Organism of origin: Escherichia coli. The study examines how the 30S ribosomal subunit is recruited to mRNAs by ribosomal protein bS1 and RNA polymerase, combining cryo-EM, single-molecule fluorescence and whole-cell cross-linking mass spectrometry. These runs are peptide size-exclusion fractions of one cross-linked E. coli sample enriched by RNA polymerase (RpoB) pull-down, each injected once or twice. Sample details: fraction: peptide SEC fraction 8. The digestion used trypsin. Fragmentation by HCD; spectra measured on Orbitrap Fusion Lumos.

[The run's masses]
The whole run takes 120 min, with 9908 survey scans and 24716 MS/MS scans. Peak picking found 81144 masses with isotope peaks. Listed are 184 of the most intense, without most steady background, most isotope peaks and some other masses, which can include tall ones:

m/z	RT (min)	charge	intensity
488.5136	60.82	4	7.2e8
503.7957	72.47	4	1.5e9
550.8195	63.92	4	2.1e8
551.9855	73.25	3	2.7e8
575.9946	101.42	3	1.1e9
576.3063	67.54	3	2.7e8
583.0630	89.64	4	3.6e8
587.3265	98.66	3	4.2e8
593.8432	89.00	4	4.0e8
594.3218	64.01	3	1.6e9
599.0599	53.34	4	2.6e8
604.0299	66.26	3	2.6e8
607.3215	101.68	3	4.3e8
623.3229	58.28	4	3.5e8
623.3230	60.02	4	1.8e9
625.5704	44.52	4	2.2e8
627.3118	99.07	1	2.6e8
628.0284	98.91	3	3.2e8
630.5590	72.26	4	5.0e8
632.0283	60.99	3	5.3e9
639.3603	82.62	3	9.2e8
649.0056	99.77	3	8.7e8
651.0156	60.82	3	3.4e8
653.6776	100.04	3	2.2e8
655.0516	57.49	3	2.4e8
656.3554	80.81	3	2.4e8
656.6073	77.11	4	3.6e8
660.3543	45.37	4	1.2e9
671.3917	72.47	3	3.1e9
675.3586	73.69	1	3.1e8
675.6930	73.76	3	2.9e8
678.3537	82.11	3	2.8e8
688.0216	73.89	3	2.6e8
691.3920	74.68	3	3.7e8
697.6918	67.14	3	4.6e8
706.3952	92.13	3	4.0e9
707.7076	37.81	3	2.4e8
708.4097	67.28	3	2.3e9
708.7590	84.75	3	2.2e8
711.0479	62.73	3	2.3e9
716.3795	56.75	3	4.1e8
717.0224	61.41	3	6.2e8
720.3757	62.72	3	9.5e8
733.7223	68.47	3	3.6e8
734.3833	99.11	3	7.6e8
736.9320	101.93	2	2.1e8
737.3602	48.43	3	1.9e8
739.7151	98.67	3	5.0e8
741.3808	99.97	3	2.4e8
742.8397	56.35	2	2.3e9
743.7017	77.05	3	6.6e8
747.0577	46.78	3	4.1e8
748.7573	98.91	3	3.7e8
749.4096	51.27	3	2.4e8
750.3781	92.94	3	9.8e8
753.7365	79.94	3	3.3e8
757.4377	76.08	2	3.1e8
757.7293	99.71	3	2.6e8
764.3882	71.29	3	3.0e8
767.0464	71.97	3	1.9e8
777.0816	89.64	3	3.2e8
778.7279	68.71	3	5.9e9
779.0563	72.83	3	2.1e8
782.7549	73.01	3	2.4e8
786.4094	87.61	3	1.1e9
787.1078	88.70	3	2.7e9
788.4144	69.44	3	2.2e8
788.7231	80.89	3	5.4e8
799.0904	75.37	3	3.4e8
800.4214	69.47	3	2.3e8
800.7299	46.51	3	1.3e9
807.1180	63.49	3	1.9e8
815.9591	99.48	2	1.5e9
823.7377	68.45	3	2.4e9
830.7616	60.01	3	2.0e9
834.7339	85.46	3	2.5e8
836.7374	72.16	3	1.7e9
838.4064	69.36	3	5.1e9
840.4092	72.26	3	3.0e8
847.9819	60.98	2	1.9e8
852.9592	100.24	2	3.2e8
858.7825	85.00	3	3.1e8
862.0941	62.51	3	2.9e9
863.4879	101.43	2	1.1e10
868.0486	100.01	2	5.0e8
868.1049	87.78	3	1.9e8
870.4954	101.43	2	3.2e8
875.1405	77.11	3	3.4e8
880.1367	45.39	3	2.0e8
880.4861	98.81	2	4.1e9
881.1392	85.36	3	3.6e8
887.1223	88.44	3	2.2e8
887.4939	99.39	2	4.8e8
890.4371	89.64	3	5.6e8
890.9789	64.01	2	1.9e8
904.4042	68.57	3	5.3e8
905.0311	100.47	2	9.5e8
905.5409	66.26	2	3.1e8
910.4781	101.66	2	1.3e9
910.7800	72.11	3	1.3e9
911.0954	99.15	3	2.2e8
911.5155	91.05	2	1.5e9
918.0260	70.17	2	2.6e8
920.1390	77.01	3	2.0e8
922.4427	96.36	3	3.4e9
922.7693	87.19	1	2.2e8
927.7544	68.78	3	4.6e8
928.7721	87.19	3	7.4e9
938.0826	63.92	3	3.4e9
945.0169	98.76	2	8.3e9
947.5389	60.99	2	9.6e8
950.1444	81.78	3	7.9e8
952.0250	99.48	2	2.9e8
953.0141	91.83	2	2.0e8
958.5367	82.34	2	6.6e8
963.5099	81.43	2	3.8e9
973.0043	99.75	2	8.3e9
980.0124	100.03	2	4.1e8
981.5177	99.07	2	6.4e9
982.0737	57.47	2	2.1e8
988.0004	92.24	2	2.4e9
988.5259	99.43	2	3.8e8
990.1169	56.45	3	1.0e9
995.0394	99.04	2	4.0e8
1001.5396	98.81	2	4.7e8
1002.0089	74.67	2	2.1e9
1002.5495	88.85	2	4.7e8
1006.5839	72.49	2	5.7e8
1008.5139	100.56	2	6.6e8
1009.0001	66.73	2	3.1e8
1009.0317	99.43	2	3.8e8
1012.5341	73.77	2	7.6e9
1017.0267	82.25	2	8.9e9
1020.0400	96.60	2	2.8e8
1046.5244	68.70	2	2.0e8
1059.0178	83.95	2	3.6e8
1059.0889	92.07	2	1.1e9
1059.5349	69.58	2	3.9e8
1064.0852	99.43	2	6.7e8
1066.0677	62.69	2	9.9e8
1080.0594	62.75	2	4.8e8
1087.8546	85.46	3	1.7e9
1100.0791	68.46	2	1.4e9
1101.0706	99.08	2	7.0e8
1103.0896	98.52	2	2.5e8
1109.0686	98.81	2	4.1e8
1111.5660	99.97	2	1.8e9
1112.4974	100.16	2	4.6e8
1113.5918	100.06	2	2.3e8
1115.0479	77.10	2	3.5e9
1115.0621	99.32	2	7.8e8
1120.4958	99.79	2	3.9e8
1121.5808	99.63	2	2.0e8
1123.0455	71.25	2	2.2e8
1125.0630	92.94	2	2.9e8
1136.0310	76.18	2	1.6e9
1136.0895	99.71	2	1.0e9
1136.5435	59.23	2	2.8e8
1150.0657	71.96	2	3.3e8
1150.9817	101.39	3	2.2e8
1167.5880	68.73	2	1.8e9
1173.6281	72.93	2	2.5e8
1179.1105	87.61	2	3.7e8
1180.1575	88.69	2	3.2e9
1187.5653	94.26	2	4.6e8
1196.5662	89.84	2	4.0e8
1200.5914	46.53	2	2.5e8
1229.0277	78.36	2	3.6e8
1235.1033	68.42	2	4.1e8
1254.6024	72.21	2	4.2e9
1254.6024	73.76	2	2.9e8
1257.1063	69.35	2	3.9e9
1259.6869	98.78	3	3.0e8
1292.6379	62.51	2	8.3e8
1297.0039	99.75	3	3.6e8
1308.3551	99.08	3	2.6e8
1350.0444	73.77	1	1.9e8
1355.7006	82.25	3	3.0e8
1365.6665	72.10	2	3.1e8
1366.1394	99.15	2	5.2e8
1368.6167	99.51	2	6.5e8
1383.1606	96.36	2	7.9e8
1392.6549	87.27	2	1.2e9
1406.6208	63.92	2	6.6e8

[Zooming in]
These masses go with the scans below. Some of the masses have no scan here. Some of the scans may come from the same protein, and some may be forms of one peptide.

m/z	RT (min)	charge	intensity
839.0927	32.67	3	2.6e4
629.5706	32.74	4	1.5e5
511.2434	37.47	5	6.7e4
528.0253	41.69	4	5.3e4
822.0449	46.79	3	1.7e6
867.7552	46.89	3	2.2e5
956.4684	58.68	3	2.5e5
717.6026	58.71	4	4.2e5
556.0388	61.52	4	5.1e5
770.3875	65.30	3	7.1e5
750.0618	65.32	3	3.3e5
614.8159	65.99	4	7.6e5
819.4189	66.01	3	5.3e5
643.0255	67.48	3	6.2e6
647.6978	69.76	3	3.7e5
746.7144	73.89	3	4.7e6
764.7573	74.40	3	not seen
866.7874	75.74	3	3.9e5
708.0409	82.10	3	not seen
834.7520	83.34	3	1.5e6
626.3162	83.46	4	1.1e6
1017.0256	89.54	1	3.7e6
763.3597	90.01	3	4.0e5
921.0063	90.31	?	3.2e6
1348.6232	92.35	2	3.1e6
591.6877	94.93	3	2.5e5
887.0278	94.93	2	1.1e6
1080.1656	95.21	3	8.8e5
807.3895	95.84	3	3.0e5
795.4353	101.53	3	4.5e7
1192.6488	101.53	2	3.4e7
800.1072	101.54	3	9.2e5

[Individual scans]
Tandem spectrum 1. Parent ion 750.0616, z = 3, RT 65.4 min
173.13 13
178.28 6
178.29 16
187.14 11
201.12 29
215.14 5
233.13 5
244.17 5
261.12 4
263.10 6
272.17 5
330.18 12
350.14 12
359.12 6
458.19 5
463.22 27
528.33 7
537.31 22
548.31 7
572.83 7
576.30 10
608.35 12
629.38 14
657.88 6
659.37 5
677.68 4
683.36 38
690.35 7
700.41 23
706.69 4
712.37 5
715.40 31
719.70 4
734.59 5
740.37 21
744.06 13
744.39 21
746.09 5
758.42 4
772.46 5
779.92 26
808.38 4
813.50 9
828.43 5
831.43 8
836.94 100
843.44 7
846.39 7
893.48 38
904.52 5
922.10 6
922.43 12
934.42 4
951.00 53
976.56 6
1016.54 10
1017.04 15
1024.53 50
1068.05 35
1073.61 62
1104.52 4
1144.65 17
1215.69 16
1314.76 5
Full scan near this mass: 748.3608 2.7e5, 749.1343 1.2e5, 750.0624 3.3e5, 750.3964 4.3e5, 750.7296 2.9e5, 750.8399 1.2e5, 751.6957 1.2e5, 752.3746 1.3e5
Marked peaks: 244.17 = y2 +PK; 528.33 = y5 +GAR; 629.38 = y6 +T; 700.41 = y7 +A; 813.50 = y8 +I; 976.56 = y9 +Y; 1073.61 = y10 +P; 537.31 = y10 2+; 1144.65 = y11 +A; 572.83 = y11 2+; 1215.69 = y12 +A; 608.35 = y12 2+; 1314.76 = y13 +V; 657.88 = y13 2+; 715.40 = y14 2+ +D; 779.92 = y15 2+ +E; 836.94 = y16 2+ +N; 893.48 = y17 2+ +I; 951.00 = y18 2+ +D; 1024.53 = y19 2+ +F; 683.36 = y19 3+; 1068.05 = y20 2+ +S; 712.37 = y20 3+; 201.12 = b2 +LS; 463.22 = b4 +FD; 576.30 = b5 +I; 690.35 = b6 +N; 934.42 = b8 +ED; 1104.52 = b10 +VA; 828.43 = y16-NH3 2+; 330.18 = b3-H2O; 173.13 = a2; 548.31 = a5; 744.06 = parent-H2O 3+; 744.39 = parent-NH3 3+; 233.13 = int(PY-CO); 261.12 = int(PY); 263.10 = int(FD); 350.14 = int(SFD); 359.12 = int(NED); 458.19 = int(NEDV)
Hits:
  LSFDINEDVAAPYIATGARPK	almost certain, 99%
Source protein: Phosphoribosylformylglycinamidine synthase (purL, Q8XA46)

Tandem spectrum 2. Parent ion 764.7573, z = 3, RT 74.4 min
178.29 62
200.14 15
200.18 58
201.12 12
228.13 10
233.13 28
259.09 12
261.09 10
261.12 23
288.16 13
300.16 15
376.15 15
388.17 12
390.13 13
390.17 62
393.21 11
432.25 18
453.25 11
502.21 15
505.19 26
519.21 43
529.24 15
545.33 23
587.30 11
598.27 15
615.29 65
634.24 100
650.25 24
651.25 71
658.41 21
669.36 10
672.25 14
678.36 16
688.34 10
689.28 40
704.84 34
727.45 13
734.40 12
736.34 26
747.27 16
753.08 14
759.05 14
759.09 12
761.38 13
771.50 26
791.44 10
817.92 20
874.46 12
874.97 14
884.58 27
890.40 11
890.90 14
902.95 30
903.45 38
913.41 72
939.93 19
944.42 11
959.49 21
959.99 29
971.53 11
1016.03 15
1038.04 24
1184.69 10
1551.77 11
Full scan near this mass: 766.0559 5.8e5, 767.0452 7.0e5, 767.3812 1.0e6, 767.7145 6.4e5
Marked peaks: 432.25 = y4; 545.33 = y5 +I; 658.41 = y6 +L; 771.50 = y7 +L; 884.58 = y8 +L; 1184.69 = y11 +DNA; 453.25 = b4; 678.36 = b6 +PQ; 791.44 = b7 +L; 704.84 = b13 2+; 761.38 = b14 2+ +L; 817.92 = b15 2+ +L; 874.46 = b16 2+ +L; 759.09 = parent-NH3 3+; 874.97 = b16 2+ M+1
Hits:
  HTITPQLSTEDNALLLIDLGK	highly likely, 90%
Source protein: Phosphoribosylformylglycinamidine synthase (purL, Q8XA46)

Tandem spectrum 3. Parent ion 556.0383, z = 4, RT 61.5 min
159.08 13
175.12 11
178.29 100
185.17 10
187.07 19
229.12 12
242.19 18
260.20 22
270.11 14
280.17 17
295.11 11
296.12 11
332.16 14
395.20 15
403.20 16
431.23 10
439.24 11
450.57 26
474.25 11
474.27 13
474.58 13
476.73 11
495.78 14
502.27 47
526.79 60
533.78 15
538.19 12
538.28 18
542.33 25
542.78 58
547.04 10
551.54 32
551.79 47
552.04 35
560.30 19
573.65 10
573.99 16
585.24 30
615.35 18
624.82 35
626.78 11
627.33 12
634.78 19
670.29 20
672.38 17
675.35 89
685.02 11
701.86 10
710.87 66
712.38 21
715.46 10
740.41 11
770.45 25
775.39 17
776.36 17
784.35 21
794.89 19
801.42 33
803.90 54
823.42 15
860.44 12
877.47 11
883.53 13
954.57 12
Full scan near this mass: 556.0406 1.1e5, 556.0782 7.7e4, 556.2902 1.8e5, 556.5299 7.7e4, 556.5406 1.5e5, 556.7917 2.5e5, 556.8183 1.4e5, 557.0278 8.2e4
Marked peaks: 175.12 = y1 +R; 627.33 = y5; 740.41 = y6 +L; 877.47 = y7 +H; 439.24 = y7 2+; 495.78 = y8 2+ +L; 560.30 = y9 2+ +E; 624.82 = y10 2+ +E; 675.35 = y11 2+ +T; 450.57 = y11 3+; 710.87 = y12 2+ +A; 474.25 = y12 3+; 775.39 = y13 2+ +E; 803.90 = y14 2+ +G; 860.44 = y15 2+ +I; 685.02 = y18 3+ +YAV; 538.28 = y19 4+ +P; 332.16 = b3 +APY; 403.20 = b4 +A; 502.27 = b5 +V; 615.35 = b6 +I; 672.38 = b7 +G; 801.42 = b8 +E; 701.86 = y12-H2O 2+; 794.89 = y14-H2O 2+; 474.27 = a5; 551.54 = parent-H2O 4+; 551.79 = parent-NH3 4+; 159.08 = int(GE-CO); 187.07 = int(GE); 431.23 = int(PYAV); 474.58 = y12 3+ M+1; 552.04 = parent-NH3 4+ M+1
Hits:
  APYAVIGEATEELHLSLHDR	almost certain, 98%
Source protein: Phosphoribosylformylglycinamidine synthase (purL, Q8XA46)

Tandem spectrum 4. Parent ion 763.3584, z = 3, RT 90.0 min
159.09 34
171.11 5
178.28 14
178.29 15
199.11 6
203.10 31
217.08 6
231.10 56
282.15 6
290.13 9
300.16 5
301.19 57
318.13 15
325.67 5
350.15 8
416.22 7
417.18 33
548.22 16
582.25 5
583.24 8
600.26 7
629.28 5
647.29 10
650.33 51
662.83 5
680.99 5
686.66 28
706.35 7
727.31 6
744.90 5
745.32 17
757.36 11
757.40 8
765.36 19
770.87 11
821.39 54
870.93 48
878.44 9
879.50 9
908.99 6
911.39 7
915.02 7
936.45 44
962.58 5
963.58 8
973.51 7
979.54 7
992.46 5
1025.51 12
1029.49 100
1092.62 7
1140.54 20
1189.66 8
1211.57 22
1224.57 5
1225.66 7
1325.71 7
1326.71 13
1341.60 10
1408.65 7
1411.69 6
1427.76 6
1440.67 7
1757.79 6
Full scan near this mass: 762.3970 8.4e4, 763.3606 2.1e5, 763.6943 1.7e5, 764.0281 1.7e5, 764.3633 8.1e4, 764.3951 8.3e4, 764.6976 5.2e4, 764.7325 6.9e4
Marked peaks: 301.19 = y3 +PGK; 416.22 = y4 +D; 650.33 = y6 +PH; 325.67 = y6 2+; 765.36 = y7 +D; 878.44 = y8 +L; 1025.51 = y9 +F; 1140.54 = y10 +D; 1211.57 = y11 +A; 662.83 = y12 2+ +L; 1411.69 = y13 +S; 706.35 = y13 2+; 770.87 = y14 2+ +E; 821.39 = y15 2+ +T; 870.93 = y16 2+ +V; 936.45 = y17 2+ +M; 1029.49 = y18 2+ +W; 686.66 = y18 3+; 231.10 = b2 +TE; 417.18 = b3 +W; 548.22 = b4 +M; 647.29 = b5 +V; 629.28 = b5-H2O; 203.10 = a2; 757.36 = parent-H2O 3+; 217.08 = int(ES); 290.13 = int(WM-CO); 300.16 = int(LAD); 318.13 = int(WM); 350.15 = int(DPH); 159.09 = imm(W)
Hits:
  TEWMVTESLADFLDPHDPGK	almost certain, 99%
Source protein: tRNA U34 carboxymethyltransferase (cmoB, P76291)

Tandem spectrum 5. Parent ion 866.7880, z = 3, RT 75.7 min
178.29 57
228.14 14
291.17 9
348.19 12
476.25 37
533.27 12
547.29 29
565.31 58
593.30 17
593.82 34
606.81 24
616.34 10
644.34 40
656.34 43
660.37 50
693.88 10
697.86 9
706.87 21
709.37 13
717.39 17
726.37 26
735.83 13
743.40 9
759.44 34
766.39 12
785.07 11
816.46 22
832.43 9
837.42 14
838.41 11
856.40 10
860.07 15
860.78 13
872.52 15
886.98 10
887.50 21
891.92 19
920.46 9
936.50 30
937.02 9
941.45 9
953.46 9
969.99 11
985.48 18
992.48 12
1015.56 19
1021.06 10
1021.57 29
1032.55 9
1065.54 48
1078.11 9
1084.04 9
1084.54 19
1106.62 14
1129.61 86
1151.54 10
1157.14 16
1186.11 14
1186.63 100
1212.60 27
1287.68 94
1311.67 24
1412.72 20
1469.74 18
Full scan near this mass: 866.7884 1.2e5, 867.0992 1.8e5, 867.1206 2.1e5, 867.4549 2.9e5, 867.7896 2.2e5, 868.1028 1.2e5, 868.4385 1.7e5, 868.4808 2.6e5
Marked peaks: 291.17 = y3 +SGK; 348.19 = y4 +G; 476.25 = y6 +GA; 547.29 = y7 +A; 660.37 = y8 +L; 759.44 = y9 +V; 872.52 = y10 +L; 1032.55 = y11 +C[Carbamidomethyl]; 1129.61 = y12 +P; 565.31 = y12 2+; 1186.63 = y13 +G; 593.82 = y13 2+; 1287.68 = y14 +T; 644.34 = y14 2+; 693.88 = y15 2+ +V; 1186.11 = y24 2+; 228.14 = b2 +LN; 766.39 = b7; 837.42 = b8 +A; 936.50 = b9 +V; 1065.54 = b10 +E; 1212.60 = b11 +F; 1311.67 = b12 +V; 1412.72 = b13 +T; 1469.74 = b14 +G; 860.78 = parent-H2O 3+
Hits:
  LNPGQQQAVEFVTGPC[Carbamidomethyl]LVLAGAGSGK	almost certain, 99%
Source protein: ATP-dependent DNA helicase Rep (rep, P09980)

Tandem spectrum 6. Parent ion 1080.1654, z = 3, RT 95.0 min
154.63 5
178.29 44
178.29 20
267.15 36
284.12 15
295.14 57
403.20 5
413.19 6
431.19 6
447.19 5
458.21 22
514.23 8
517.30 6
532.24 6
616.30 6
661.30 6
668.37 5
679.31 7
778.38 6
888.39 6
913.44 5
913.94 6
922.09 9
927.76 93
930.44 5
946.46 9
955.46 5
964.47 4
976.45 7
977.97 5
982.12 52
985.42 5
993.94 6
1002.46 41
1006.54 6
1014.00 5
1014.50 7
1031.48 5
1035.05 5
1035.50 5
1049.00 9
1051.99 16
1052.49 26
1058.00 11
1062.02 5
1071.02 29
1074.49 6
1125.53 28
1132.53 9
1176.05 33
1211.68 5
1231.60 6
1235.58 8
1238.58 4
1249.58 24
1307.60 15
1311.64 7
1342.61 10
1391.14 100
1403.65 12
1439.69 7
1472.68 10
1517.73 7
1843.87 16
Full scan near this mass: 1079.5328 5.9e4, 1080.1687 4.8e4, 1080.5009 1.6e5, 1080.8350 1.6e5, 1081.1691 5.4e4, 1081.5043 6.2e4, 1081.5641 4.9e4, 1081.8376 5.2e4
Marked peaks: 517.30 = y4; 946.46 = y7 +HYE; 1132.53 = y9 +AD; 1231.60 = y10 +V; 616.30 = y10 2+; 1403.65 = y12 +GD; 1843.87 = y16; 1002.46 = y17 2+ +C[Carbamidomethyl]; 1051.99 = y18 2+ +V; 1125.53 = y19 2+ +F; 1176.05 = y20 2+ +T; 1249.58 = y21 2+ +F; 1342.61 = y23 2+ +AD; 1391.14 = y24 2+ +P; 927.76 = y24 3+; 1472.68 = y25 2+ +Y; 982.12 = y25 3+; 295.14 = b2 +FF; 458.21 = b3 +Y; 888.39 = b7; 1235.58 = b10 +TFV; 913.44 = y16-H2O 2+; 993.94 = y17-NH3 2+; 267.15 = a2; 1074.49 = parent-NH3 3+; 284.12 = int(PAD); 431.19 = int(PADF); 447.19 = int(YPAD); 532.24 = int(PADFT); 679.31 = int(PADFTF); 913.94 = y16-H2O 2+ M+1; 1052.49 = y18 2+ M+1
Hits:
  FFYPADFTFVC[Carbamidomethyl]PTELGDVADHYEELQK	almost certain, 99%
Source protein: Alkyl hydroperoxide reductase C (ahpC, P0AE10)

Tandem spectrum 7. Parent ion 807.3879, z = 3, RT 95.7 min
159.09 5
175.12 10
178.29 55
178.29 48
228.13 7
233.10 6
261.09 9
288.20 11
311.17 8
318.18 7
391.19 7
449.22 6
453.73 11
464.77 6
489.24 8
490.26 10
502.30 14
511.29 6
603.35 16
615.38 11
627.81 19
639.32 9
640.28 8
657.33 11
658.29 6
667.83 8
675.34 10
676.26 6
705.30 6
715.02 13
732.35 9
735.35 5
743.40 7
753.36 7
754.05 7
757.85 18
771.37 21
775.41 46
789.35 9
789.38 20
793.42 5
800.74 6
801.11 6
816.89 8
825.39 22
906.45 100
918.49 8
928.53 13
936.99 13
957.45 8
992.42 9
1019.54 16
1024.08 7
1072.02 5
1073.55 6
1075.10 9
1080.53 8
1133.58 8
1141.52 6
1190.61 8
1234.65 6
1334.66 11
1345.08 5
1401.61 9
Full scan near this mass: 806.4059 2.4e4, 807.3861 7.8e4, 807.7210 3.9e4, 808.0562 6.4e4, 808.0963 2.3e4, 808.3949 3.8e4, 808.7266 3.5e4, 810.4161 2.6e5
Marked peaks: 175.12 = y1 +R; 288.20 = y2 +L; 502.30 = y4 +DV; 615.38 = y5 +L; 775.41 = y6 +C[Carbamidomethyl]; 906.45 = y7 +M; 453.73 = y7 2+; 1019.54 = y8 +I; 1133.58 = y9 +N; 1190.61 = y10 +G; 639.32 = y11 2+ +S; 1334.66 = y12 +G; 667.83 = y12 2+; 732.35 = y13 2+ +E; 825.39 = y14 2+ +W; 1080.53 = y19 2+; 261.09 = b2 +EM; 658.29 = b6; 771.37 = b7 +I; 957.45 = b8 +W; 1401.61 = b13; 816.89 = y14-NH3 2+; 1072.02 = y19-NH3 2+; 640.28 = b6-H2O; 753.36 = b7-H2O; 233.10 = a2; 228.13 = int(NI); 311.17 = int(PVN); 511.29 = int(PVNSI); 159.09 = imm(W)
Hits:
  EMPVNSIWEGSGNIMC[Carbamidomethyl]LDVLR	almost certain, 99%
Source protein: Putative acyl-CoA dehydrogenase AidB (aidB, P33224)

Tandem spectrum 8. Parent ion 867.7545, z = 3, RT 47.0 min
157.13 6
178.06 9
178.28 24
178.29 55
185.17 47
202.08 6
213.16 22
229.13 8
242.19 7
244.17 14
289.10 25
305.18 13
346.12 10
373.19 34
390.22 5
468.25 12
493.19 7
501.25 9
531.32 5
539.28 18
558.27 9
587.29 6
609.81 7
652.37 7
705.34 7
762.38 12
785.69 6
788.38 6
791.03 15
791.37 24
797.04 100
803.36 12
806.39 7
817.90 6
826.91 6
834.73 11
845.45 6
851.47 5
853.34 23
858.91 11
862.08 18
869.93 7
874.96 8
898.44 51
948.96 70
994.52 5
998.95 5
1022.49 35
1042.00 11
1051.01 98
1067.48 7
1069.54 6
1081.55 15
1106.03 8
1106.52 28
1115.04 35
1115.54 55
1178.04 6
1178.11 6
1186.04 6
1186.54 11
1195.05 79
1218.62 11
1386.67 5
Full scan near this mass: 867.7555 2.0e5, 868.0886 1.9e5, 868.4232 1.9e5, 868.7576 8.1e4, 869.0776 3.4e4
Marked peaks: 305.18 = y3 +GTK; 468.25 = y4 +Y; 539.28 = y5 +A; 652.37 = y6 +I; 851.47 = y8 +QA; 994.52 = y9 +E[Methyl]; 1081.55 = y10 +S; 1218.62 = y11 +H; 609.81 = y11 2+; 762.38 = y14 2+ +GTF; 869.93 = y16 2+ +SQ; 898.44 = y17 2+ +G; 948.96 = y18 2+ +T; 1022.49 = y19 2+ +F; 1051.01 = y20 2+ +G; 1115.04 = y21 2+ +Q; 1195.05 = y22 2+ +C[Carbamidomethyl]; 797.04 = y22 3+; 834.73 = y23 3+ +I; 213.16 = b2 +VI; 373.19 = b3 +C[Carbamidomethyl]; 501.25 = b4 +Q; 558.27 = b5 +G; 705.34 = b6 +F; 806.39 = b7 +T; 817.90 = y15-NH3 2+; 1042.00 = y20-H2O 2+; 1106.03 = y21-H2O 2+; 1106.52 = y21-NH3 2+; 1186.04 = y22-H2O 2+; 1186.54 = y22-NH3 2+; 788.38 = b7-H2O; 185.17 = a2; 862.08 = parent-NH3 3+; 289.10 = int(C[Carbamidomethyl]Q); 346.12 = int(C[Carbamidomethyl]QG); 493.19 = int(C[Carbamidomethyl]QGF); 1115.54 = y21 2+ M+1
Hits:
  VIC[Carbamidomethyl]QGFTGSQGTFHSE[Methyl]QAIAYGTK	highly likely, 90%
Source protein: Succinate--CoA ligase [ADP-forming] subunit alpha (sucD, P0AGF1)

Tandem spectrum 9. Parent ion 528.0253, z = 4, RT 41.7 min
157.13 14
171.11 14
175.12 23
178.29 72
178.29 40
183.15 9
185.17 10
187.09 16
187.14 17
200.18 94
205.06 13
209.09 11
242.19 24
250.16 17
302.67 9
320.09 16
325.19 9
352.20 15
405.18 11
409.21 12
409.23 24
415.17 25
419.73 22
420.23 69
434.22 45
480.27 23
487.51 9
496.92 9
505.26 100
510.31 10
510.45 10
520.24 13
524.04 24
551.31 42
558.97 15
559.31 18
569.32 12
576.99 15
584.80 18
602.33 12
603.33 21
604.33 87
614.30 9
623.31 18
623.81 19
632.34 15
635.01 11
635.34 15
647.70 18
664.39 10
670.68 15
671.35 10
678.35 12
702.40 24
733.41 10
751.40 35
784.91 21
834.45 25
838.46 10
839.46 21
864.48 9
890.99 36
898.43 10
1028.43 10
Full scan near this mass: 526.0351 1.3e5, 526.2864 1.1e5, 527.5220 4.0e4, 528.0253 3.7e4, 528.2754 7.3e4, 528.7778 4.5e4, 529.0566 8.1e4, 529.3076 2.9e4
Marked peaks: 175.12 = y1 +R; 409.23 = y3 +PH; 480.27 = y4 +A; 551.31 = y5 +A; 664.39 = y6 +L; 558.97 = y16 3+; 635.01 = y18 3+ +DI; 205.06 = b2 +GM[Oxidation]; 320.09 = b3 +D; 415.17 = b4-H2O; 559.31 = y16 3+ M+1; 635.34 = y18 3+ M+1
Hits:
  GM[Oxidation]DIGTAKPNAEELLAAPHR via the M+2 peak	highly likely, 90%
Source protein: tRNA dimethylallyltransferase (miaA, Q8XDN3)

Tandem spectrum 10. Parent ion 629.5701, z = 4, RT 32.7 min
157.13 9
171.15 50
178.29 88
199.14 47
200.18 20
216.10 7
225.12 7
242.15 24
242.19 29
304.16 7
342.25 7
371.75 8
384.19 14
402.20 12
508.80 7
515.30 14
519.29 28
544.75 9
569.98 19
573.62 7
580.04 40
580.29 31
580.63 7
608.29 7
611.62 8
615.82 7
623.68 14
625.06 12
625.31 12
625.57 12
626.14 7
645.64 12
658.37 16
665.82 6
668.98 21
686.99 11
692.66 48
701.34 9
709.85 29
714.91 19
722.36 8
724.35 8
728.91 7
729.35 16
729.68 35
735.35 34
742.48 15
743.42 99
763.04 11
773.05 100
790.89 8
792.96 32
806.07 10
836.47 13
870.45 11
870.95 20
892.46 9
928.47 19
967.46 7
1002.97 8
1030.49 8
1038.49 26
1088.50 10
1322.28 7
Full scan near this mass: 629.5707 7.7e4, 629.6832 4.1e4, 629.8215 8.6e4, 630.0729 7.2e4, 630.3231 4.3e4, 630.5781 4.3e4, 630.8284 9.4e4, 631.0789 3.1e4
Marked peaks: 519.29 = y4; 928.47 = y9; 1088.50 = y10 +C[Carbamidomethyl]; 544.75 = y10 2+; 665.82 = y12 2+ +EI; 722.36 = y13 2+ +L; 790.89 = y14 2+ +H; 611.62 = y16 3+ +DH; 967.46 = y17 2+ +T; 1002.97 = y18 2+ +A; 668.98 = y18 3+; 1038.49 = y19 2+ +A; 692.66 = y19 3+; 735.35 = y20 3+ +Q; 773.05 = y21 3+ +L; 580.04 = y21 4+; 806.07 = y22 3+ +V; 199.14 = b2 +VV; 171.15 = a2; 625.06 = parent-H2O 4+; 625.31 = parent-NH3 4+; 216.10 = int(GGT); 580.29 = y21 4+ M+1; 625.57 = parent-NH3 4+ M+1
Hits:
  VVLQAATDHHLEIC[Carbamidomethyl]GGGTHPFQK	almost certain, 99%
Source protein: Putative glutamate--cysteine ligase 2 (ybdK, P77213)

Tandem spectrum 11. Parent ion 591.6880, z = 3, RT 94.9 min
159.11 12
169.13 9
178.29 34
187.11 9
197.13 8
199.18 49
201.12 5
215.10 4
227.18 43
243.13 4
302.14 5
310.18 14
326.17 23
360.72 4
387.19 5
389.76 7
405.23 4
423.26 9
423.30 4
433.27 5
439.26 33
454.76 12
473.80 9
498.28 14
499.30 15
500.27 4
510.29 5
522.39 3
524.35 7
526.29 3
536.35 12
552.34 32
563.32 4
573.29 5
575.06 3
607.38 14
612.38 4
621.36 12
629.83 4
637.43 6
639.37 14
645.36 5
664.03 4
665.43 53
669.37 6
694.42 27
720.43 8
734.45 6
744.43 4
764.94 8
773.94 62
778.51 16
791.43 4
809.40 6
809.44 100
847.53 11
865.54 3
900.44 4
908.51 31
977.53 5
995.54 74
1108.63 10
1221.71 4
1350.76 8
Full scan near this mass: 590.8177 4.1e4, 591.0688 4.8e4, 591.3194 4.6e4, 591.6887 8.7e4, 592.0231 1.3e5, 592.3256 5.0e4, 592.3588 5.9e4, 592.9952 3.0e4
Marked peaks: 310.18 = y2 +YK; 423.26 = y3 +I; 536.35 = y4 +L; 607.38 = y5 +A; 694.42 = y6 +S; 809.44 = y7 +D; 405.23 = y7 2+; 908.51 = y8 +V; 454.76 = y8 2+; 995.54 = y9 +S; 498.28 = y9 2+; 1108.63 = y10 +I; 1221.71 = y11 +L; 1350.76 = y12 +E; 773.94 = y14 2+ +PV; 227.18 = b2 +IL; 423.30 = b4 +PV; 552.34 = b5 +E; 665.43 = b6 +L; 778.51 = b7 +I; 865.54 = b8 +S; 791.43 = y7-H2O; 977.53 = y9-H2O; 764.94 = y14-H2O 2+; 847.53 = b8-H2O; 199.18 = a2; 524.35 = a5; 637.43 = a6; 159.11 = int(SV-CO); 169.13 = int(PV-CO); 187.11 = int(SV); 197.13 = int(PV); 201.12 = int(IS); 215.10 = int(VD); 243.13 = int(EL); 302.14 = int(SVD); 326.17 = int(PVE); 387.19 = int(DSAL); 439.26 = int(LPVE); 639.37 = int(PVELIS)
Hits:
  ILPVELISVDSALIYK	almost certain, 99%
Source protein: tRNA dimethylallyltransferase (miaA, Q8XDN3)

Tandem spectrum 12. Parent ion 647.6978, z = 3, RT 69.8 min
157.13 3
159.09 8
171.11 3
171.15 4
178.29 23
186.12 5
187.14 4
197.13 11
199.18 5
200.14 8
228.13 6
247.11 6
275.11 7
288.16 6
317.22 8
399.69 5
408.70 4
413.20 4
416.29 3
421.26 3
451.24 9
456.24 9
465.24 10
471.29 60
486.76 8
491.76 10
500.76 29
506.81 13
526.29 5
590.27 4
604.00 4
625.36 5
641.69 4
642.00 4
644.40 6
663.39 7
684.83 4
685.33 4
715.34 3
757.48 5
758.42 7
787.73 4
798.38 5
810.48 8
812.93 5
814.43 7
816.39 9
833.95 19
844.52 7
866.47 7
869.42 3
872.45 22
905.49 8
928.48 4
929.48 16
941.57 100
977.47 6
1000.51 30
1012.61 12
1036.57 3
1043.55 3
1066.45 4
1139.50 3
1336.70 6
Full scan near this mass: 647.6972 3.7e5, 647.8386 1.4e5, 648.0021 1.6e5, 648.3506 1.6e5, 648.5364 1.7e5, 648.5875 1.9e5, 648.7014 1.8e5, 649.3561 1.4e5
Marked peaks: 317.22 = y3 +GKI; 416.29 = y4 +V; 644.40 = y6 +DL; 757.48 = y7 +L; 844.52 = y8 +S; 941.57 = y9 +P; 471.29 = y9 2+; 1012.61 = y10 +A; 506.81 = y10 2+; 715.34 = b6; 816.39 = b7 +T; 408.70 = b7 2+; 929.48 = b8 +L; 465.24 = b8 2+; 1000.51 = b9 +A; 500.76 = b9 2+; 812.93 = b15 2+; 905.49 = b17 2+ +GK; 798.38 = b7-H2O; 399.69 = b7-H2O 2+; 456.24 = b8-H2O 2+; 491.76 = b9-H2O 2+; 641.69 = parent-H2O 3+; 186.12 = int(GK); 413.20 = int(PSLD); 526.29 = int(PSLDL); 625.36 = int(PSLDLV); 159.09 = imm(W)
Hits:
  WKE[Methyl]GEATLAPSLDLVGKI	about even, 40%
  WKEGE[Methyl]ATLAPSLDLVGKI	about even, 40%
  WK[Methyl]EGEATLAPSLDLVGKI	less likely, 5%
  something else	less likely, 15%
The doubt is over which residue is modified.
Source protein: Alkyl hydroperoxide reductase C (ahpC, P0AE10)

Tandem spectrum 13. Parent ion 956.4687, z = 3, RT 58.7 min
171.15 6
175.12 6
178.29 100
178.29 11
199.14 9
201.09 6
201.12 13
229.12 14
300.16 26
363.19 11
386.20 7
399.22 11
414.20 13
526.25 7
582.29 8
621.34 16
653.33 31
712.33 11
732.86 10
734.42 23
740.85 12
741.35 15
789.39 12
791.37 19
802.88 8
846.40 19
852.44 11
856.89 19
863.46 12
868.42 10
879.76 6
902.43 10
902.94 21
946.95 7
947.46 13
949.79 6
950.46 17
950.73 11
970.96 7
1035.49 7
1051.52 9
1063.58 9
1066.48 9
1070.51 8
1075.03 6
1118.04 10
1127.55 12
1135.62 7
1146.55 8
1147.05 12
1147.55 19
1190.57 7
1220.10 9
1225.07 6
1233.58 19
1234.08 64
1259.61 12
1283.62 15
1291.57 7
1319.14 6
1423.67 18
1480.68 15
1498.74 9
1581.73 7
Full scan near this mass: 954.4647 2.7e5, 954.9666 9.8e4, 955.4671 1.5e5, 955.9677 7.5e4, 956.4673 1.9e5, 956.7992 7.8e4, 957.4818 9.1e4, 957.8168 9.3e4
Marked peaks: 175.12 = y1 +R; 789.39 = y8; 1051.52 = y10 +YV; 902.43 = y17 2+; 970.96 = y18 2+ +H; 1070.51 = y20 2+ +AQ; 1220.10 = y23 2+ +SVL; 201.09 = b2 +EA; 300.16 = b3 +V; 1118.04 = y21-H2O 2+; 950.46 = parent-H2O 3+
Hits:
  EAVESVLAQHGLADC[Carbamidomethyl]VHYVGQAVSGDR	highly likely, 90%
Source protein: Phosphoribosylformylglycinamidine synthase (purL, Q8XA46)

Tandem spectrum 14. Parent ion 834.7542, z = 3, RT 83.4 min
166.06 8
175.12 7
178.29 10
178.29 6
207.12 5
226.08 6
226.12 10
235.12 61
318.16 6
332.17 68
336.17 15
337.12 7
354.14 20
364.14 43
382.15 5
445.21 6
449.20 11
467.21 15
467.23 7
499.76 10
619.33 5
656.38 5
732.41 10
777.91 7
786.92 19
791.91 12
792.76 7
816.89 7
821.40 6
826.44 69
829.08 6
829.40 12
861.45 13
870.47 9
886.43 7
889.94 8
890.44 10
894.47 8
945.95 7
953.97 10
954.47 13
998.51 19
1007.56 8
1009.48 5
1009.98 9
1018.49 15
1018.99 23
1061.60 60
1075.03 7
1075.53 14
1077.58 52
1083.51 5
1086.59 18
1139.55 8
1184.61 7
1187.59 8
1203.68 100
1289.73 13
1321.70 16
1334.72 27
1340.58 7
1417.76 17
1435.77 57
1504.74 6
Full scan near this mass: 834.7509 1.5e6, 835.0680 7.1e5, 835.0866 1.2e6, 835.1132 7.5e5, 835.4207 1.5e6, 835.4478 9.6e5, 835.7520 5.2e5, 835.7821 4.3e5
Marked peaks: 175.12 = y1 +R; 619.33 = y5; 732.41 = y6 +L; 861.45 = y7 +E; 998.51 = y8 +H; 499.76 = y8 2+; 1184.61 = y10 +SV; 816.89 = y14 2+; 656.38 = b6; 870.47 = b8 +VD; 1187.59 = b11 +TSE; 1504.74 = b14 +MSV; 821.40 = b15 2+ +H; 829.08 = parent-NH3 3+
Hits:
  SRADLIVDTSEMSVHELAEMLR	highly likely, 90%
Source protein: RNase adapter protein RapZ (rapZ, P0A896)

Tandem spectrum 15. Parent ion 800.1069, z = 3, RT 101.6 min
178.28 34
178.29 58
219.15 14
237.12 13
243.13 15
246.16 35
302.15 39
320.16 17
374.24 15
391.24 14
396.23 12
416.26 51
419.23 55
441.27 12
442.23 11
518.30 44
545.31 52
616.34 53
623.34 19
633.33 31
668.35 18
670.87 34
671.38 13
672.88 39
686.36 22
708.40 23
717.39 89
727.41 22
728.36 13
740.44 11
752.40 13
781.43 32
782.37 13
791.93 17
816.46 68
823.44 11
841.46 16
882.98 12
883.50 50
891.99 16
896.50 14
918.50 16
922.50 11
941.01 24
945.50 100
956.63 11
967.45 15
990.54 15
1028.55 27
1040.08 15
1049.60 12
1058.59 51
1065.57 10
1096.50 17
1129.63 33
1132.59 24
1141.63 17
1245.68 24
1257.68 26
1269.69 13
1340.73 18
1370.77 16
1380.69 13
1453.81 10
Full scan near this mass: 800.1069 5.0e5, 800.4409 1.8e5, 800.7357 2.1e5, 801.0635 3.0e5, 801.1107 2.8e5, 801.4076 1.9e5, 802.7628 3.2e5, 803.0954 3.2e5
Marked peaks: 246.16 = y2 +GR[Methyl]; 416.26 = y4 +GI; 545.31 = y5 +E; 616.34 = y6 +A; 717.39 = y7 +T; 816.46 = y8 +V; 945.50 = y9 +E; 1058.59 = y10 +I; 1129.63 = y11 +A; 1257.68 = y12 +Q; 1370.77 = y13 +I; 883.50 = y17 2+; 941.01 = y18 2+ +D; 990.54 = y19 2+ +V; 1040.08 = y20 2+ +V; 320.16 = b3 +ATF; 419.23 = b4 +V; 518.30 = b5 +V; 633.33 = b6 +D; 1028.55 = b10; 1141.63 = b11 +I; 1269.69 = b12 +Q; 1340.73 = b13 +A; 1453.81 = b14 +I; 302.15 = b3-H2O; 391.24 = a4; 243.13 = int(IE); 396.23 = int(PQGI); 442.23 = int(QAIE)
Hits:
  ATFVVDPQGIIQAIEVTAEGIGR[Methyl]	highly likely, 85%
  something else	less likely, 15%
Source protein: Alkyl hydroperoxide reductase C (ahpC, P0AE10)

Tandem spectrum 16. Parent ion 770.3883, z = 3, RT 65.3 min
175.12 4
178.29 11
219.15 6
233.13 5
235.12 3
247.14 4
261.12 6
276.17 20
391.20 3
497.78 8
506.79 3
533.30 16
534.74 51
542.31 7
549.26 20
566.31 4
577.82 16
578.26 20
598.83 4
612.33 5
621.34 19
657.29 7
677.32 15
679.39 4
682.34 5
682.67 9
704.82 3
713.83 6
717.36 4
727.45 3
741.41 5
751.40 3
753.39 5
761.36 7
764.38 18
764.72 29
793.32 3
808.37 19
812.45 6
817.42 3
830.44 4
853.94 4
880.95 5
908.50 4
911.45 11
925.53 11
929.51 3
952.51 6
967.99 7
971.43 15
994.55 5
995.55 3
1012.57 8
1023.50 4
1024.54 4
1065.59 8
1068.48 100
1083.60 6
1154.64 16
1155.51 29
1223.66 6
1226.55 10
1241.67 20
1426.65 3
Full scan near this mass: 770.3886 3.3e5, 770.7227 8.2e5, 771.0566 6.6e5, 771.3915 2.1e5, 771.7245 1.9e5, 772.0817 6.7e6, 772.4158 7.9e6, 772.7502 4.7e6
Marked peaks: 175.12 = y1 +R; 276.17 = y2 +T; 391.20 = y3 +D; 549.26 = y5 +GT; 677.32 = y6 +Q; 808.37 = y7 +M; 971.43 = y8 +Y; 1068.48 = y9 +P; 534.74 = y9 2+; 1155.51 = y10 +S; 578.26 = y10 2+; 1226.55 = y11 +A; 247.14 = b2 +FV; 741.41 = b6; 812.45 = b7 +A; 925.53 = b8 +L; 1012.57 = b9 +S; 506.79 = b9 2+; 1083.60 = b10 +A; 542.31 = b10 2+; 1154.64 = b11 +A; 577.82 = b11 2+; 1241.67 = b12 +S; 621.34 = b12 2+; 751.40 = b14 2+ +PY; 880.95 = b16 2+ +MQ; 1023.50 = y19-NH3 2+; 994.55 = b9-H2O; 497.78 = b9-H2O 2+; 1065.59 = b10-H2O; 533.30 = b10-H2O 2+; 1223.66 = b12-H2O; 612.33 = b12-H2O 2+; 219.15 = a2; 764.38 = parent-H2O 3+; 764.72 = parent-NH3 3+; 233.13 = int(PY-CO); 235.12 = int(PH); 261.12 = int(PY); 566.31 = int(PHFIA); 679.39 = int(PHFIAL)
Hits:
  FVPHFIALSAASPYMQGTDTR	almost certain, 99%
Source protein: Putative glutamate--cysteine ligase 2 (ybdK, P77213)

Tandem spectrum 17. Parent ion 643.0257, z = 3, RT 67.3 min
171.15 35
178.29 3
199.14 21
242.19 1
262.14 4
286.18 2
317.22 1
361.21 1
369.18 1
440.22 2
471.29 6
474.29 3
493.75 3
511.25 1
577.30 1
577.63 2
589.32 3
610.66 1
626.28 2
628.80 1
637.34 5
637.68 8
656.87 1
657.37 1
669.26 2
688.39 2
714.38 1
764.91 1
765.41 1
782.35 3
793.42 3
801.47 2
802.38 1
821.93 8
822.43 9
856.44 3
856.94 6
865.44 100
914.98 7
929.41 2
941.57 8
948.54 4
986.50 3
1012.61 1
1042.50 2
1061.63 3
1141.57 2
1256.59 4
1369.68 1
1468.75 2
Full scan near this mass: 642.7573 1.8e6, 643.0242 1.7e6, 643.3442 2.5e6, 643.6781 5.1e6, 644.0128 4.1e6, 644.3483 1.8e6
Marked peaks: 317.22 = y3 +GKI; 941.57 = y9; 471.29 = y9 2+; 1012.61 = y10 +A; 802.38 = b7; 986.50 = b9 +LA; 493.75 = b9 2+; 242.19 = y2-H2O
Hits:
  WKEGEATLAPSLDLVGKI	about even, 60%
  something else	about even, 40%
Source protein: Alkyl hydroperoxide reductase C (ahpC, P0AE10), if the peptide is right
Likely also present: VVSGGTDNHLFLVDLVDK, 3+, precursor 643.34. Ions: 199.14 = b2; 262.14 = y2; 286.18 = b3; 361.21 = y3; 474.29 = y4; 589.32 = y5; 688.39 = y6; 801.47 = y7; 948.54 = y8; 1061.63 = y9

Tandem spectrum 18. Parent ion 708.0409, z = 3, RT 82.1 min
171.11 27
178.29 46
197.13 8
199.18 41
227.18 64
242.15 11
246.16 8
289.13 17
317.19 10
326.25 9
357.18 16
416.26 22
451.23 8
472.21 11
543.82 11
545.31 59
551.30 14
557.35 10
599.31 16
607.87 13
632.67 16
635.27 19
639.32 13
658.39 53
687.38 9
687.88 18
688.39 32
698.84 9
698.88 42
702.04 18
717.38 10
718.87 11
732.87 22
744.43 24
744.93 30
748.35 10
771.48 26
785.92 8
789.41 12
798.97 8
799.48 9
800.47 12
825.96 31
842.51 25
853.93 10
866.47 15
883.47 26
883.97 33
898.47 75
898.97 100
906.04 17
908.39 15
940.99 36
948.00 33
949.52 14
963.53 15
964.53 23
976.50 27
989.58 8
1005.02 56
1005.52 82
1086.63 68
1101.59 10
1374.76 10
Marked peaks: 246.16 = y2 +AR; 317.19 = y3 +A; 416.26 = y4 +V; 545.31 = y5 +E; 658.39 = y6 +I; 771.48 = y7 +L; 842.51 = y8 +A; 989.58 = y9 +F; 1086.63 = y10 +P; 543.82 = y10 2+; 607.87 = y11 2+ +K; 1374.76 = y12 +C[Carbamidomethyl]; 687.88 = y12 2+; 744.43 = y13 2+ +L; 825.96 = y14 2+ +Y; 883.47 = y15 2+ +D; 940.99 = y16 2+ +D; 976.50 = y17 2+ +A; 1005.02 = y18 2+ +G; 171.11 = b2 +LG; 242.15 = b3 +A; 357.18 = b4 +D; 472.21 = b5 +D; 635.27 = b6 +Y; 748.35 = b7 +L; 908.39 = b8 +C[Carbamidomethyl]; 732.87 = b13 2+; 789.41 = b14 2+ +I; 853.93 = b15 2+ +E; 702.04 = parent-H2O 3+; 199.18 = int(LI-CO); 227.18 = int(LI); 289.13 = int(C[Carbamidomethyl]K); 744.93 = y13 2+ M+1; 883.97 = y15 2+ M+1; 1005.52 = y18 2+ M+1
Hits:
  LGADDYLC[Carbamidomethyl]KPFALIEVAAR	almost certain, 99%
Source protein: Transcriptional regulatory protein QseB (qseB, Q8XBS3)

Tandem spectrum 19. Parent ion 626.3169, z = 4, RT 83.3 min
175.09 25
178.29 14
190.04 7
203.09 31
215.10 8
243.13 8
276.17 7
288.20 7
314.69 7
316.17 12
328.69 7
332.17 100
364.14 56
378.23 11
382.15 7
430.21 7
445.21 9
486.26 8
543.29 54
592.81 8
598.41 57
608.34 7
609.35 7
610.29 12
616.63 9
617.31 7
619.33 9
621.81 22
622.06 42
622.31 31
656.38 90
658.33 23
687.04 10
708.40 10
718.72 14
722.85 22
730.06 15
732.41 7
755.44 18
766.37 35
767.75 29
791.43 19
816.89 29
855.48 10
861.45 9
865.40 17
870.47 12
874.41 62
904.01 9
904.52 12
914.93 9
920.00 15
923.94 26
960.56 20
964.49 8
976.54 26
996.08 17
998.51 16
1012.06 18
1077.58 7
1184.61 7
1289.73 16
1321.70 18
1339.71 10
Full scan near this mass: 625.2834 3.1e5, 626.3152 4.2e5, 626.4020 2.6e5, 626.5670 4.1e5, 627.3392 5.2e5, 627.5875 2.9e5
Same neutral mass as scan 14, at another charge and at about the same time. The peaks in common include that scan's b6, b8, y5, y6, y7, y8, y10 and y14 2+.
Marked peaks: 288.20 = y2 +LR; 619.33 = y5 +AEM; 732.41 = y6 +L; 861.45 = y7 +E; 998.51 = y8 +H; 1184.61 = y10 +SV; 592.81 = y10 2+; 658.33 = y11 2+ +M; 722.85 = y12 2+ +E; 766.37 = y13 2+ +S; 816.89 = y14 2+ +T; 874.41 = y15 2+ +D; 923.94 = y16 2+ +V; 430.21 = b4; 543.29 = b5 +L; 656.38 = b6 +I; 328.69 = b6 2+; 755.44 = b7 +V; 378.23 = b7 2+; 870.47 = b8 +D; 486.26 = b9 2+ +T; 865.40 = y15-H2O 2+; 914.93 = y16-H2O 2+; 621.81 = parent-H2O 4+; 622.06 = parent-NH3 4+; 215.10 = int(VD); 243.13 = int(EL); 445.21 = int(LAEM); 622.31 = parent-NH3 4+ M+1
Hits:
  SRADLIVDTSEMSVHELAEMLR	almost certain, 99%
Source protein: RNase adapter protein RapZ (rapZ, P0A896)

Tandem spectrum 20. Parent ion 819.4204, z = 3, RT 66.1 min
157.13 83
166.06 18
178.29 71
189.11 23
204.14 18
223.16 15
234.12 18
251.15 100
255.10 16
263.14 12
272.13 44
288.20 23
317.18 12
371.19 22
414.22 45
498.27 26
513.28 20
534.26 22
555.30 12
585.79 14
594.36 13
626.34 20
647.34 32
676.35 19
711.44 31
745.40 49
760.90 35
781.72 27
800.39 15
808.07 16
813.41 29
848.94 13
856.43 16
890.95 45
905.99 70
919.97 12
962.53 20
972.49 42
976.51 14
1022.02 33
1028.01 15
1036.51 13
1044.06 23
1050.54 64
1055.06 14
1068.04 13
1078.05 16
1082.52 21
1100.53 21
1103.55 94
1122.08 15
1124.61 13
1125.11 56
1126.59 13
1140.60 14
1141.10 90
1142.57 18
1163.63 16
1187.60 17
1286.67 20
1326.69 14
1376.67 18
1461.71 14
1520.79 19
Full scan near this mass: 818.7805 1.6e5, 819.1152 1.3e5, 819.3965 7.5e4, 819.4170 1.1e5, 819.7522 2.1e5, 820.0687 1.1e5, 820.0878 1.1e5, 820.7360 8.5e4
Marked peaks: 204.14 = y2 +GK; 745.40 = y7; 1187.60 = y11; 1286.67 = y12 +V; 1520.79 = y14 +PH; 760.90 = y14 2+; 890.95 = y16 2+ +PY; 972.49 = y17 2+ +Y; 1022.02 = y18 2+ +V; 1103.55 = y19 2+ +Y; 781.72 = y20 3+ +H; 251.15 = b2 +LH; 414.22 = b3 +Y; 513.28 = b4 +V; 676.35 = b5 +Y; 585.79 = b9 2+; 856.43 = b14 2+; 223.16 = a2; 813.41 = parent-H2O 3+
Hits:
  LHYVYPYPHVDDVIPLMAEGK	highly likely, 90%
Source protein: Ribosomal protein uS12 methylthiotransferase RimO (rimO, P0AEI5)

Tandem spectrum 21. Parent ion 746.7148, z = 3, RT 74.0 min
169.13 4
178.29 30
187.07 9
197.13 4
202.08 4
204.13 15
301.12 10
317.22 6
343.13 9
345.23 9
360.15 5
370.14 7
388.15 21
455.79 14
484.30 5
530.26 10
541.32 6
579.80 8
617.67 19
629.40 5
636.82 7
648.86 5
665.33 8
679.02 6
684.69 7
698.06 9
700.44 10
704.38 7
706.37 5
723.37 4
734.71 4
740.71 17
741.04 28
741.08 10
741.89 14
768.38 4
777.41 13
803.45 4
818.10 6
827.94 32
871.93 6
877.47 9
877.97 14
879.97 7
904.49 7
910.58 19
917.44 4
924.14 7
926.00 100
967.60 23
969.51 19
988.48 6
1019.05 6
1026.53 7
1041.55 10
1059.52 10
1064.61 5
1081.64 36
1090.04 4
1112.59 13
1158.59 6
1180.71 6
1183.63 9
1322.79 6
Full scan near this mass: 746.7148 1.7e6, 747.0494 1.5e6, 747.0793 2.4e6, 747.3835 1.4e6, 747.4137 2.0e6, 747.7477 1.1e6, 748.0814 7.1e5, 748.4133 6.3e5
Marked peaks: 345.23 = y3 +GLR; 704.38 = y6 +IMD; 803.45 = y7 +V; 904.49 = y8 +T; 1041.55 = y9 +H; 1112.59 = y10 +A; 1183.63 = y11 +A; 648.86 = y12 2+ +I; 706.37 = y13 2+ +D; 741.89 = y14 2+ +A; 777.41 = y15 2+ +A; 827.94 = y16 2+ +T; 877.47 = y17 2+ +V; 926.00 = y18 2+ +P; 969.51 = y19 2+ +S; 1026.53 = y20 2+ +N; 684.69 = y20 3+; 187.07 = b2 +AD; 301.12 = b3 +N; 388.15 = b4 +S; 370.14 = b4-H2O; 360.15 = a4; 740.71 = parent-H2O 3+; 741.04 = parent-NH3 3+; 169.13 = int(PV-CO); 197.13 = int(PV); 202.08 = int(NS); 877.97 = y17 2+ M+1
Hits:
  ADNSPVTAADIAAHTVIMDGLR	almost certain, 99%
Source protein: 3'(2'),5'-bisphosphate nucleotidase CysQ (cysQ, P22255)

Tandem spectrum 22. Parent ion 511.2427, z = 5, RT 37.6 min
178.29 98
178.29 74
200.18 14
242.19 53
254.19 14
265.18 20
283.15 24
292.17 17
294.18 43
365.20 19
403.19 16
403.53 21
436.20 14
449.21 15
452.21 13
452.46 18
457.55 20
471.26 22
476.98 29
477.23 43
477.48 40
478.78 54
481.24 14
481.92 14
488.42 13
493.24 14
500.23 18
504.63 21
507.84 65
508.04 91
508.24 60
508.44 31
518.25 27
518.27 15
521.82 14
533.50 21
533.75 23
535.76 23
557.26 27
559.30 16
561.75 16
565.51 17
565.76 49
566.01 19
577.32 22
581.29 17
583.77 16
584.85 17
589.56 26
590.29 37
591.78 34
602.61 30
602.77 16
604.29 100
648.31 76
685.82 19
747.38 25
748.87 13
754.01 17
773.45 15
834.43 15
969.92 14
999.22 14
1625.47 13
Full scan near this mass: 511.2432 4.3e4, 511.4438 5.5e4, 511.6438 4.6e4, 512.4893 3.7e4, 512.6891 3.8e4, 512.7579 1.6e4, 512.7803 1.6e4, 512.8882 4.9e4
Marked peaks: 294.18 = y2 +FK; 518.25 = y8 2+; 591.78 = y9 2+ +F; 449.21 = y10 3+ +Y; 602.61 = y14 3+; 365.20 = b3 +[Gln->pyro-Glu]-QPR; 648.31 = b6 +PGE; 747.38 = b7 +V; 535.76 = b10 2+ +HGE; 604.29 = b11 2+ +H; 403.19 = b11 3+; 685.82 = b12 2+ +Y; 457.55 = b12 3+; 436.20 = y7-NH3 2+; 507.84 = parent-NH3 5+; 403.53 = b11 3+ M+1; 508.04 = parent-NH3 5+ M+1; 508.24 = parent-NH3 5+ M+2; 508.44 = parent-NH3 5+ M+3
Hits:
  [Gln->pyro-Glu]-QPRPGEVHGEHYFFVNHDEFK	highly likely, 90%
Source protein: Guanylate kinase (gmk, Q8XD88)

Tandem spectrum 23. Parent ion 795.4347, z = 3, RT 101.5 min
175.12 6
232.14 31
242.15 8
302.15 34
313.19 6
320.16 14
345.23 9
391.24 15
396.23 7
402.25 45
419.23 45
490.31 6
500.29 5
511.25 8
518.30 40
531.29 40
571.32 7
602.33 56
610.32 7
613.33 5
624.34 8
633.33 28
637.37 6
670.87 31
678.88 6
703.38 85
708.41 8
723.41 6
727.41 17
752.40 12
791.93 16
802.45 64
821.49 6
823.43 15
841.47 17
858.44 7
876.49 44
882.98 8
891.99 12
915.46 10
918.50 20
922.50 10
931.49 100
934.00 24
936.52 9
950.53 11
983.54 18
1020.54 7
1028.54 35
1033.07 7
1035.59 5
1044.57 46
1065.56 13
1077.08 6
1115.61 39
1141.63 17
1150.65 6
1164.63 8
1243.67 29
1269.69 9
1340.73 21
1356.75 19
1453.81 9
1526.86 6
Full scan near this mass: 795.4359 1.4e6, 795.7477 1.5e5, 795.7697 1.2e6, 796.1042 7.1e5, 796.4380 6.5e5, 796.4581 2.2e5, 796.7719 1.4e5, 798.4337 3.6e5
Compared with scan 15, this peptide measures about 14.02 Da lighter. Recurring here: that scan's b4, b5, b6, b10, b11, b12, b13 and b14. Shifted by that mass: scan 15's y2 to 232.14, y4 to 402.25, y5 to 531.29, y6 to 602.33, y7 to 703.38.
Marked peaks: 175.12 = y1 +R; 232.14 = y2 +G; 345.23 = y3 +I; 402.25 = y4 +G; 531.29 = y5 +E; 602.33 = y6 +A; 703.38 = y7 +T; 802.45 = y8 +V; 931.49 = y9 +E; 1044.57 = y10 +I; 1115.61 = y11 +A; 1243.67 = y12 +Q; 1356.75 = y13 +I; 678.88 = y13 2+; 1526.86 = y15 +GI; 876.49 = y17 2+ +PQ; 934.00 = y18 2+ +D; 983.54 = y19 2+ +V; 1033.07 = y20 2+ +V; 320.16 = b3 +ATF; 419.23 = b4 +V; 518.30 = b5 +V; 633.33 = b6 +D; 858.44 = b8 +PQ; 915.46 = b9 +G; 1028.54 = b10 +I; 1141.63 = b11 +I; 1269.69 = b12 +Q; 1340.73 = b13 +A; 1453.81 = b14 +I; 613.33 = y12-H2O 2+; 302.15 = b3-H2O; 500.29 = b5-H2O; 391.24 = a4; 490.31 = a5; 242.15 = int(IQ); 313.19 = int(IQA); 396.23 = int(PQGI); 637.37 = int(PQGIIQ)
Hits:
  ATFVVDPQGIIQAIEVTAEGIGR	almost certain, 99%
Source protein: Alkyl hydroperoxide reductase C (ahpC, P0AE10)

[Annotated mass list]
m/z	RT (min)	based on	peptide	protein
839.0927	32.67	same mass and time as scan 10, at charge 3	VVLQAATDHHLEIC[Carbamidomethyl]GGGTHPFQK	ybdK
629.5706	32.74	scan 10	VVLQAATDHHLEIC[Carbamidomethyl]GGGTHPFQK	ybdK
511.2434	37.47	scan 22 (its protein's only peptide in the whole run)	[Gln->pyro-Glu]-QPRPGEVHGEHYFFVNHDEFK	gmk (rests on one peptide)
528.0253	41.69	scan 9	GM[Oxidation]DIGTAKPNAEELLAAPHR via the M+2 peak	miaA
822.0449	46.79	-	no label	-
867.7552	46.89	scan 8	VIC[Carbamidomethyl]QGFTGSQGTFHSE[Methyl]QAIAYGTK	sucD
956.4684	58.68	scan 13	EAVESVLAQHGLADC[Carbamidomethyl]VHYVGQAVSGDR	purL
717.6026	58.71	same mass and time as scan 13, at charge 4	EAVESVLAQHGLADC[Carbamidomethyl]VHYVGQAVSGDR	purL
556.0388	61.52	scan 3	APYAVIGEATEELHLSLHDR	purL
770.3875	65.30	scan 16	FVPHFIALSAASPYMQGTDTR	ybdK
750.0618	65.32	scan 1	LSFDINEDVAAPYIATGARPK	purL
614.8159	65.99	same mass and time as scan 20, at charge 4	LHYVYPYPHVDDVIPLMAEGK	rimO
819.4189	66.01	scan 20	LHYVYPYPHVDDVIPLMAEGK	rimO
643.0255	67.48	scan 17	WKEGEATLAPSLDLVGKI (uncertain)	ahpC, if the peptide is right
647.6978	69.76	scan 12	WKE[Methyl]GEATLAPSLDLVGKI (site uncertain)	ahpC
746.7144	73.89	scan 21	ADNSPVTAADIAAHTVIMDGLR	cysQ
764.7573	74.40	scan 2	HTITPQLSTEDNALLLIDLGK	purL
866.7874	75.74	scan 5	LNPGQQQAVEFVTGPC[Carbamidomethyl]LVLAGAGSGK	rep
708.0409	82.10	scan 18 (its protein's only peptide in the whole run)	LGADDYLC[Carbamidomethyl]KPFALIEVAAR	qseB (rests on one peptide)
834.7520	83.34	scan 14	SRADLIVDTSEMSVHELAEMLR	rapZ
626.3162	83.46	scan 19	SRADLIVDTSEMSVHELAEMLR	rapZ
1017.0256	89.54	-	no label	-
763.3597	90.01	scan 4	TEWMVTESLADFLDPHDPGK	cmoB
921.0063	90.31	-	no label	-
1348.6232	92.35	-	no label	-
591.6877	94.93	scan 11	ILPVELISVDSALIYK	miaA
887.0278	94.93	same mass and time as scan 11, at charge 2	ILPVELISVDSALIYK	miaA
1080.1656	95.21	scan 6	FFYPADFTFVC[Carbamidomethyl]PTELGDVADHYEELQK	ahpC
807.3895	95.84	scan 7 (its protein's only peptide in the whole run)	EMPVNSIWEGSGNIMC[Carbamidomethyl]LDVLR	aidB (rests on one peptide)
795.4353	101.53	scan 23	ATFVVDPQGIIQAIEVTAEGIGR	ahpC
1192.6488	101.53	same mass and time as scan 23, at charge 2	ATFVVDPQGIIQAIEVTAEGIGR	ahpC
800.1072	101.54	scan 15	ATFVVDPQGIIQAIEVTAEGIGR[Methyl]	ahpC

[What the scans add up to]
- Scans 1, 2, 3 and 13: 4 peptides of Phosphoribosylformylglycinamidine synthase (purL, Q8XA46). These scans cover residues 572-591, 813-833, 937-963 and 1021-1041 of its 1295 residues.
- Scans 6, 12, 15 and 23: 3 peptides of Alkyl hydroperoxide reductase C (ahpC, P0AE10). These scans cover residues 37-63, 121-143 and 170-187 of its 187 residues. Scan 17 may belong here too.
- Scans 9 and 11: 2 peptides of tRNA dimethylallyltransferase (miaA, Q8XDN3). These scans cover residues 33-68 of its 316 residues.
- Scans 10 and 16: 2 peptides of Putative glutamate--cysteine ligase 2 (ybdK, P77213). These scans cover residues 82-104 and 157-177 of its 372 residues.